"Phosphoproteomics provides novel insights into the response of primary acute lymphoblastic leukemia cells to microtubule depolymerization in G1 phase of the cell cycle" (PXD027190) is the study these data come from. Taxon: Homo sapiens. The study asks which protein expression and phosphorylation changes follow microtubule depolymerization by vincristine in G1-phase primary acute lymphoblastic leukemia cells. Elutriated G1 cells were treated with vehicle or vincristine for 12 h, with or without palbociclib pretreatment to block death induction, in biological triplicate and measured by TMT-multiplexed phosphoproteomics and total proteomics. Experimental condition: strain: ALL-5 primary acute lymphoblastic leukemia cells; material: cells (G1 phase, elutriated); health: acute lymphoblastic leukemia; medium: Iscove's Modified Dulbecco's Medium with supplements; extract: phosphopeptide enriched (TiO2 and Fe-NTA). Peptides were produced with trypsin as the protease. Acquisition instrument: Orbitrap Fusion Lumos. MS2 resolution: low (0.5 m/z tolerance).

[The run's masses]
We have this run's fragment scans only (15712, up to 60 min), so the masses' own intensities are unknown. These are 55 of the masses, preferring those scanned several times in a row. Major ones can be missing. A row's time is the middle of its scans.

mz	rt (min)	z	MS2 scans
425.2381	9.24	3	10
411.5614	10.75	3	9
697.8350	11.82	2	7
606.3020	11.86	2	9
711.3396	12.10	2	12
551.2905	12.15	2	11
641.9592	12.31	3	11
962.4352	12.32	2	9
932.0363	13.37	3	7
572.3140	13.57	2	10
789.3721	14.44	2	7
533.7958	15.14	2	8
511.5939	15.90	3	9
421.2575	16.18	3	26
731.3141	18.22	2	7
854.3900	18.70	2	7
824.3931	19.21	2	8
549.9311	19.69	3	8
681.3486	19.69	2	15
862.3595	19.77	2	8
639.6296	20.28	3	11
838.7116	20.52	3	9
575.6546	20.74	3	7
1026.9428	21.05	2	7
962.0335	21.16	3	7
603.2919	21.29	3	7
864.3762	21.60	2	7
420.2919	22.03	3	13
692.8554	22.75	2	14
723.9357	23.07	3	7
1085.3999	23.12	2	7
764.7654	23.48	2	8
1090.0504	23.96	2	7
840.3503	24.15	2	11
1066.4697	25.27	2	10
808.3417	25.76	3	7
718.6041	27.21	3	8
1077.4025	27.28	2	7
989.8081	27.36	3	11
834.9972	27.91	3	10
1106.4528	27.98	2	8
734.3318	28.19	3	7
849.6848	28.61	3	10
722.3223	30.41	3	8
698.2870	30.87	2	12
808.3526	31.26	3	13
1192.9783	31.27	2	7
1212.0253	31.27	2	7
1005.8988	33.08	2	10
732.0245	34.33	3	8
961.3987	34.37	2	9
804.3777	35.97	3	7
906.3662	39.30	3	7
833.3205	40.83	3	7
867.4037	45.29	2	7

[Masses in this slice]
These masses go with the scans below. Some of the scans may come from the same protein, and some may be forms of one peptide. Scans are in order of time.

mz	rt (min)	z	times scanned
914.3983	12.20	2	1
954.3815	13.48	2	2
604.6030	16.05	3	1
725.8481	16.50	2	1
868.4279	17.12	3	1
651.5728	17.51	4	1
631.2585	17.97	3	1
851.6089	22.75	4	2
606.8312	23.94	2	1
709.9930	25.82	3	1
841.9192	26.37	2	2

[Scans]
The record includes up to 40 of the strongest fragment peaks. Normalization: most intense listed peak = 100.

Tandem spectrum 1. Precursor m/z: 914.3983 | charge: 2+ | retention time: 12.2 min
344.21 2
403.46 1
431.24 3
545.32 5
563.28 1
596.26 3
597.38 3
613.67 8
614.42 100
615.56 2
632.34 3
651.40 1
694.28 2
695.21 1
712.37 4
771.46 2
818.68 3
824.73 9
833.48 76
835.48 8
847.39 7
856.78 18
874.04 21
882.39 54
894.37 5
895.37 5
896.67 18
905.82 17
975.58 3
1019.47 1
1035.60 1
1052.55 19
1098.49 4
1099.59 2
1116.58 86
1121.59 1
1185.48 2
Fragment assignments:
y(5) 651.40
y(7) 835.48
y(10) 1116.58
b(1) 344.21
b(2) 431.24
b(3) 545.32
b(4) 712.37
y(10)-H2O 1098.49
y(11)-H3PO4 1185.48
b(4)-H3PO4 614.42
b(4)-H2O 694.28
b(7)-H3PO4 895.37
b(7)-H2O 975.58
b(4)-H3PO4 13C 615.56
Likeliest peptide: [+229.1629]-NSNS[+79.9663]PPSPSSM[+15.9949]NQR
Posterior probability: 95%
Other possibilities: -
Protein: Interferon regulatory factor 2-binding protein 2 (IRF2BP2, Q7Z5L9)

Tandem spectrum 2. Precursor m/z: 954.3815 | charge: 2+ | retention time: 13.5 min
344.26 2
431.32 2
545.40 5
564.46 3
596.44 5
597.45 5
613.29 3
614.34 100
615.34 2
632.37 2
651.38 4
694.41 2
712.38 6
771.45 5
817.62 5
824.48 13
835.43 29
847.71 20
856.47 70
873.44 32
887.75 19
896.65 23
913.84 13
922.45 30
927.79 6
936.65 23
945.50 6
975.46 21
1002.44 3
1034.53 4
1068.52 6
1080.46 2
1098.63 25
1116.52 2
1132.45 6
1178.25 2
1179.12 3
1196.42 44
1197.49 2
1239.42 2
Relative to scan 1, the neutral mass is about 79.97 Da heavier. The peaks in common include scan 1's b(1), b(2), b(3), b(4), y(5) and y(7). Moved by the same mass: that scan's y(10) to 1196.42.
Fragment assignments:
y(4) 564.46
y(5) 651.38
y(7) 835.43
y(8) 1002.44
y(10) 1196.42
b(1) 344.26
b(2) 431.32
b(3) 545.40
b(4) 712.38
y(7)-H2O 817.62
y(10)-H3PO4 1098.63
b(4)-H3PO4 614.34
b(4)-H2O 694.41
b(7)-H3PO4 975.46
b(9)-H2O 1239.42
precursor-H2O++ 945.50
b(4)-H3PO4 13C 615.34
y(10) 13C 1197.49
Likeliest peptide: [+229.1629]-NSNS[+79.9663]PPS[+79.9663]PSSM[+15.9949]NQR
Posterior probability: 95%
Other possibilities: -
Protein: Interferon regulatory factor 2-binding protein 2 (IRF2BP2, Q7Z5L9)

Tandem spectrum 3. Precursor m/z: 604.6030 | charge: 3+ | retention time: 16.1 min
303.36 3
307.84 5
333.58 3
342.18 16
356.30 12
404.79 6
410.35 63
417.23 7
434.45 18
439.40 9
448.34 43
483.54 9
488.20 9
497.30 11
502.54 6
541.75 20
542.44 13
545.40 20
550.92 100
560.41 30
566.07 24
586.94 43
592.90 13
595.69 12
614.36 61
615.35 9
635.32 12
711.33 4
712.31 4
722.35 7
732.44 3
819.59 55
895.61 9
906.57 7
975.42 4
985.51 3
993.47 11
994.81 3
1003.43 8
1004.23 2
Fragment assignments:
y(2) 303.36
y(3) 417.23
y(5) 635.32
y(6) 722.35
y(7)++ 410.35
y(9) 1003.43
y(9)++ 502.54
y(10)++ 550.92
b(3) 545.40
b(7) 993.47
y(9)-H2O 985.51
y(10)-H2O++ 541.75
b(4)-H3PO4 614.36
b(5)-H3PO4 711.33
b(7)-H3PO4 895.61
b(7)-H2O 975.42
b(7)-H3PO4++ 448.34
b(7)-H2O++ 488.20
b(13)++ or y(7) 819.59
b(4)-H3PO4 13C 615.35
Likeliest peptide: [+229.1629]-NSNS[+79.9663]PPSPSSMNQR
Posterior probability: 75%
Other possibilities: [+229.1629]-NS[+79.9663]NSPPSPSSMNQR (confidence 20%)
Too few site-determining ions to place the modification firmly.
Protein: Interferon regulatory factor 2-binding protein 2 (IRF2BP2, Q7Z5L9)

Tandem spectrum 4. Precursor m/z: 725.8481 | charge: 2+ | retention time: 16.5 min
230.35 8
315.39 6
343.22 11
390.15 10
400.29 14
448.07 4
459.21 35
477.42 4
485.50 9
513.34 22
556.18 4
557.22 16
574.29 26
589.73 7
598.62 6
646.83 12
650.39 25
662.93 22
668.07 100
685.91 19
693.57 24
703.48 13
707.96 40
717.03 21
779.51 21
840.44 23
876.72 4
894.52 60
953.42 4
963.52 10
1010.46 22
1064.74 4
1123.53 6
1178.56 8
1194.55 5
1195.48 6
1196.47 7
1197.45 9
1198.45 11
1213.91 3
Fragment assignments:
y(3) 390.15
y(4) 557.22
b(1) 343.22
b(2) 400.29
b(3) 513.34
b(4) 650.39
b(5) 779.51
b(6) 894.52
y(4)-H3PO4 459.21
y(5)-H3PO4 574.29
y(7)-H3PO4 840.44
y(8)-H3PO4 953.42
y(8)-H3PO4++ 477.42
y(9)-H3PO4 1010.46
b(7)-H3PO4 963.52
b(8)-H3PO4 1064.74
b(9)-H3PO4 1178.56
b(9)-H3PO4++ 589.73
a(1) 315.39
a(3) 485.50
precursor-H2O++ 717.03
Likeliest peptide: [+229.1629]-LGIHEDS[+79.9663]TNR
Posterior probability: 85%
Other possibilities: [+229.1629]-LGIHEDST[+79.9663]NR (confidence 10%)
Too few site-determining ions to place the modification firmly.
Protein: Heat shock protein HSP 90-beta (HSP90AB1, P08238)

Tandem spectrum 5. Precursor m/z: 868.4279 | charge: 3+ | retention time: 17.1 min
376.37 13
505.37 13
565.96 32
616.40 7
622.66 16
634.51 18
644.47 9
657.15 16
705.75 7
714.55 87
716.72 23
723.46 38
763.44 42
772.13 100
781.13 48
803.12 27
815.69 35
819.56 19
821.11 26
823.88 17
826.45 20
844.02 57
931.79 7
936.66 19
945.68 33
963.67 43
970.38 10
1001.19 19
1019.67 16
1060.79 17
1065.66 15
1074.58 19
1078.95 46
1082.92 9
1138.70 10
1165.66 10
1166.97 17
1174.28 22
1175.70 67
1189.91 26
Fragment assignments:
y(1) 376.37
y(2) 505.37
y(3) 634.51
y(4) 763.44
y(6) 963.67
b(3) 644.47
b(5)++ 565.96
b(6)++ 622.66
b(7)++ 705.75
b(9)++ 821.11
y(12)-H3PO4++ 931.79
b(7)-H3PO4++ 657.15
b(8)-H3PO4++ 714.55
b(9)-H3PO4++ 772.13
b(12)-H3PO4++ 936.66
b(13)-H3PO4++ 1001.19
b(14)-H3PO4++ 1065.66
Likeliest peptide: [+229.1629]-EREK[+229.1629]EIS[+79.9663]DDEAEEEK[+229.1629]
Posterior probability: 99%
Other possibilities: -
Protein: Heat shock protein HSP 90-beta (HSP90AB1, P08238)

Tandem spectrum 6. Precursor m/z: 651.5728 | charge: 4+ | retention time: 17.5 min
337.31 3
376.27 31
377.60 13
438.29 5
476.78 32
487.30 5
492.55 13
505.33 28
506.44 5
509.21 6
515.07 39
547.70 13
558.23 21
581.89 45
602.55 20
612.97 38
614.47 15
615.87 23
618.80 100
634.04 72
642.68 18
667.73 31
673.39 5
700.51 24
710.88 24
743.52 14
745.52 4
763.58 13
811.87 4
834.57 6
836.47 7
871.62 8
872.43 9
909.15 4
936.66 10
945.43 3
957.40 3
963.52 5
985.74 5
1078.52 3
The same neutral mass as scan 5, at another charge and at about the same time. Shared peaks include scan 5's y(1), y(2), y(3) and y(6).
Fragment assignments:
y(1) 376.27
y(2) 505.33
y(3) 634.04
y(5) 834.57
y(6) 963.52
y(7) 1078.52
b(9)+++ 547.70
b(11)+++ 614.47
b(12)++ 985.74
b(13)+++ 700.51
y(4)-H2O 745.52
y(6)-H2O 945.43
b(8)-H3PO4+++ 476.78
b(9)-H2O++ 811.87
b(10)-H3PO4++ 836.47
b(10)-H3PO4+++ 558.23
b(11)-H3PO4++ 872.43
b(11)-H3PO4+++ 581.89
b(12)-H3PO4++ 936.66
b(13)-H3PO4+++ 667.73
b(14)-H3PO4+++ 710.88
b(2) or b(9)-H3PO4+++ 515.07
b(8)++ or y(4) 763.58
y(2) 13C 506.44
Likeliest peptide: [+229.1629]-EREK[+229.1629]EIS[+79.9663]DDEAEEEK[+229.1629]
Posterior probability: 99%
Other possibilities: -
Protein: Heat shock protein HSP 90-beta (HSP90AB1, P08238)

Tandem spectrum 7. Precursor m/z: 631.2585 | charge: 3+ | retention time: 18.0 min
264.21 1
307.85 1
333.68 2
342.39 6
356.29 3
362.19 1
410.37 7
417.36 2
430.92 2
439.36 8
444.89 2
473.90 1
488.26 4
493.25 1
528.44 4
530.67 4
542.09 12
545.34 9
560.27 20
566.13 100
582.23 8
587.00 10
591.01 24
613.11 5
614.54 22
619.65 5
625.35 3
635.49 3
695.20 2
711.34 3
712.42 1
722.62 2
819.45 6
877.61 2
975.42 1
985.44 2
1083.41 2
Against scan 2, this peptide measures about 15.99 Da lighter. Shared peaks include that scan's b(3). Moved by the same mass: scan 2's y(5) to 635.49, y(7) to 819.45.
Fragment assignments:
y(3) 417.36
y(5) 635.49
y(7) 819.45
y(7)++ 410.37
y(10)++ 591.01
b(3) 545.34
b(4)-H3PO4 614.54
b(5)-H3PO4 711.34
b(7)-H3PO4 975.42
b(7)-H3PO4++ 488.26
y(10)-H3PO4++ or y(9)++ 542.09
Likeliest peptide: [+229.1629]-NSNS[+79.9663]PPS[+79.9663]PSSMNQR
Posterior probability: 85%
Other possibilities: [+229.1629]-NS[+79.9663]NSPPS[+79.9663]PSSMNQR (confidence 15%)
Too few site-determining ions to place the modification firmly.
Protein: Interferon regulatory factor 2-binding protein 2 (IRF2BP2, Q7Z5L9)

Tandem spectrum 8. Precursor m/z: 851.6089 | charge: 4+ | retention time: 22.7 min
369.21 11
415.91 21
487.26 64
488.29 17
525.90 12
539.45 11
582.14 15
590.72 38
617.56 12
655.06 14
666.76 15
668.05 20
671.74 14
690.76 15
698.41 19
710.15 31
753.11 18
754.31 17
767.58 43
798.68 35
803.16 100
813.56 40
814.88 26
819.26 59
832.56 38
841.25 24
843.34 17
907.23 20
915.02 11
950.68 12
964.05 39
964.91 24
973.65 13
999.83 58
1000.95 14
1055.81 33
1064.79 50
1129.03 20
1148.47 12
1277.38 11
Fragment assignments:
y(3) 369.21
y(8)++ 415.91
y(12)++ 617.56
y(13)++ 668.05
y(17)++ 907.23
y(18)++ 964.05
y(19)++ 999.83
y(19)+++ 666.76
b(3) 487.26
b(5) 698.41
b(8)++ 539.45
b(9) 1148.47
b(10) 1277.38
y(18)-H3PO4++ 915.02
y(19)-H3PO4++ 950.68
Likeliest peptide: [+229.1629]-AGEPNS[+79.9663]PDAEEANS[+79.9663]PDVTAGC[+57.0215]DPAGVHPPR
Posterior probability: 80%
Other possibilities: [+229.1629]-AGEPNS[+79.9663]PDAEEANSPDVT[+79.9663]AGC[+57.0215]DPAGVHPPR (confidence 10%)
Too few site-determining ions to place the modification firmly.
Protein: RNA cytosine C(5)-methyltransferase NSUN2 (NSUN2, Q08J23)

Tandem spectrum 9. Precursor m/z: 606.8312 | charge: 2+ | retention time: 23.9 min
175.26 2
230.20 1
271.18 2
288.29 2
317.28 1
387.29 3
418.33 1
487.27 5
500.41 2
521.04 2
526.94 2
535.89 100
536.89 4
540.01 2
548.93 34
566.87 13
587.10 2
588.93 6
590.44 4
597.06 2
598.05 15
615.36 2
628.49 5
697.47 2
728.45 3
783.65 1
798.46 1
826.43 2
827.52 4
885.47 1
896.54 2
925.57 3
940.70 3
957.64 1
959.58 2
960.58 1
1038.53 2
Fragment assignments:
y(1) 175.26
y(2) 288.29
y(3) 387.29
y(5) 628.49
b(1) 317.28
b(2) 418.33
b(5) 826.43
b(6) 925.57
b(7) 1038.53
y(6)-H3PO4 697.47
b(3)-H3PO4 487.27
b(4)-H3PO4 615.36
b(5)-H3PO4 728.45
b(6)-H3PO4 827.52
b(7)-H3PO4 940.70
precursor-H2O++ 598.05
Likeliest peptide: [+229.1629]-STS[+79.9663]QLVLR
Posterior probability: 98%
Other possibilities: -
Protein: Phosphoinositide 3-kinase regulatory subunit 5 (PIK3R5, Q8WYR1)

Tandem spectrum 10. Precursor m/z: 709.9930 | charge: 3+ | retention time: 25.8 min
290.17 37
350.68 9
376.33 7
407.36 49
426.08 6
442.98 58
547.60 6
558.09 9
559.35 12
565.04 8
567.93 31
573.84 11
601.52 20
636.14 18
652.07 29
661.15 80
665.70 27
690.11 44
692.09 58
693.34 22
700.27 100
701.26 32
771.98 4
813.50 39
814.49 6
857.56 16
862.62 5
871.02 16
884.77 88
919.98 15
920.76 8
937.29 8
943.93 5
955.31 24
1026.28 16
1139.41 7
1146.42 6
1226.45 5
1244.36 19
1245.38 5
Fragment assignments:
y(3) 290.17
y(12) 1244.36
b(5) 601.52
b(6) 700.27
b(6)++ 350.68
b(7) 813.50
b(7)++ 407.36
b(8) 884.77
b(8)++ 442.98
b(12)++ 636.14
b(13)++ 693.34
b(15)++ 771.98
y(12)-H3PO4 1146.42
y(12)-H2O 1226.45
b(17)-H3PO4++ 871.02
b(6) 13C 701.26
b(7) 13C 814.49
y(12) 13C 1245.38
Likeliest peptide: [+229.1629]-GATAAVLAPDSSNASS[+79.9663]EPSS
Posterior probability: 45%
Other possibilities: [+229.1629]-GATAAVLAPDSSNAS[+79.9663]SEPSS (confidence 35%)
Too few site-determining ions to place the modification firmly.
Protein: Selenide, water dikinase 2 (SEPHS2, Q99611)

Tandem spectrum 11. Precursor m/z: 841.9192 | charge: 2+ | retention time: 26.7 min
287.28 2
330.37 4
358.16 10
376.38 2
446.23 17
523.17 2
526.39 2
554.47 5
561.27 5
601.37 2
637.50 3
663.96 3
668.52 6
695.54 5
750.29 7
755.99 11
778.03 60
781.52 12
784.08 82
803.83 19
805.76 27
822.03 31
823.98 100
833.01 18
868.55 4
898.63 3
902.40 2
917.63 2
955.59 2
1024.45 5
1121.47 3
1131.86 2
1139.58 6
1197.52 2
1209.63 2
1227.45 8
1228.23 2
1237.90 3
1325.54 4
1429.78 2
Fragment assignments:
y(4) 446.23
y(5) 561.27
y(8) 902.40
y(12) 1325.54
b(1) 287.28
b(2) 358.16
b(4) 554.47
b(5) 668.52
b(6) 781.52
b(7) 868.55
b(8) 955.59
y(9)-H3PO4 917.63
y(12)-H3PO4 1227.45
b(9)-H3PO4 1024.45
b(10)-H3PO4 1139.58
a(2) 330.37
precursor-H2O++ 833.01
Likeliest peptide: [+229.1629]-GAPVNISSS[+79.9663]DLTGR
Posterior probability: 90%
Other possibilities: [+229.1629]-GAPVNISS[+79.9663]SDLTGR (confidence 5%)
Too few site-determining ions to place the modification firmly.
Protein: Casein kinase I isoform delta (CSNK1D, P48730)

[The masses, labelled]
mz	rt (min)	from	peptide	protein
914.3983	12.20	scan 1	[+229.1629]-NSNS[+79.9663]PPSPSSM[+15.9949]NQR	IRF2BP2
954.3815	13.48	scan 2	[+229.1629]-NSNS[+79.9663]PPS[+79.9663]PSSM[+15.9949]NQR	IRF2BP2
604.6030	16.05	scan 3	[+229.1629]-NSNS[+79.9663]PPSPSSMNQR (site uncertain)	IRF2BP2
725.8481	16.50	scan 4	[+229.1629]-LGIHEDS[+79.9663]TNR (site uncertain)	HSP90AB1
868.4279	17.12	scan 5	[+229.1629]-EREK[+229.1629]EIS[+79.9663]DDEAEEEK[+229.1629]	HSP90AB1
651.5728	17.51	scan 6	[+229.1629]-EREK[+229.1629]EIS[+79.9663]DDEAEEEK[+229.1629]	HSP90AB1
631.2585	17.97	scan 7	[+229.1629]-NSNS[+79.9663]PPS[+79.9663]PSSMNQR (site uncertain)	IRF2BP2
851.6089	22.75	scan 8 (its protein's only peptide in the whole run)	[+229.1629]-AGEPNS[+79.9663]PDAEEANS[+79.9663]PDVTAGC[+57.0215]DPAGVHPPR (site uncertain)	NSUN2 (rests on one peptide)
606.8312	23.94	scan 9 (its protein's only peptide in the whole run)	[+229.1629]-STS[+79.9663]QLVLR	PIK3R5 (rests on one peptide)
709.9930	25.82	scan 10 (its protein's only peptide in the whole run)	[+229.1629]-GATAAVLAPDSSNASS[+79.9663]EPSS (site uncertain)	SEPHS2 (rests on one peptide)
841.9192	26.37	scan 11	[+229.1629]-GAPVNISSS[+79.9663]DLTGR (site uncertain)	CSNK1D

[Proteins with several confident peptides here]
- Scans 4, 5 and 6: 2 peptides of Heat shock protein HSP 90-beta (HSP90AB1, P08238). These scans cover residues 220-234 and 439-448 of its 724 residues.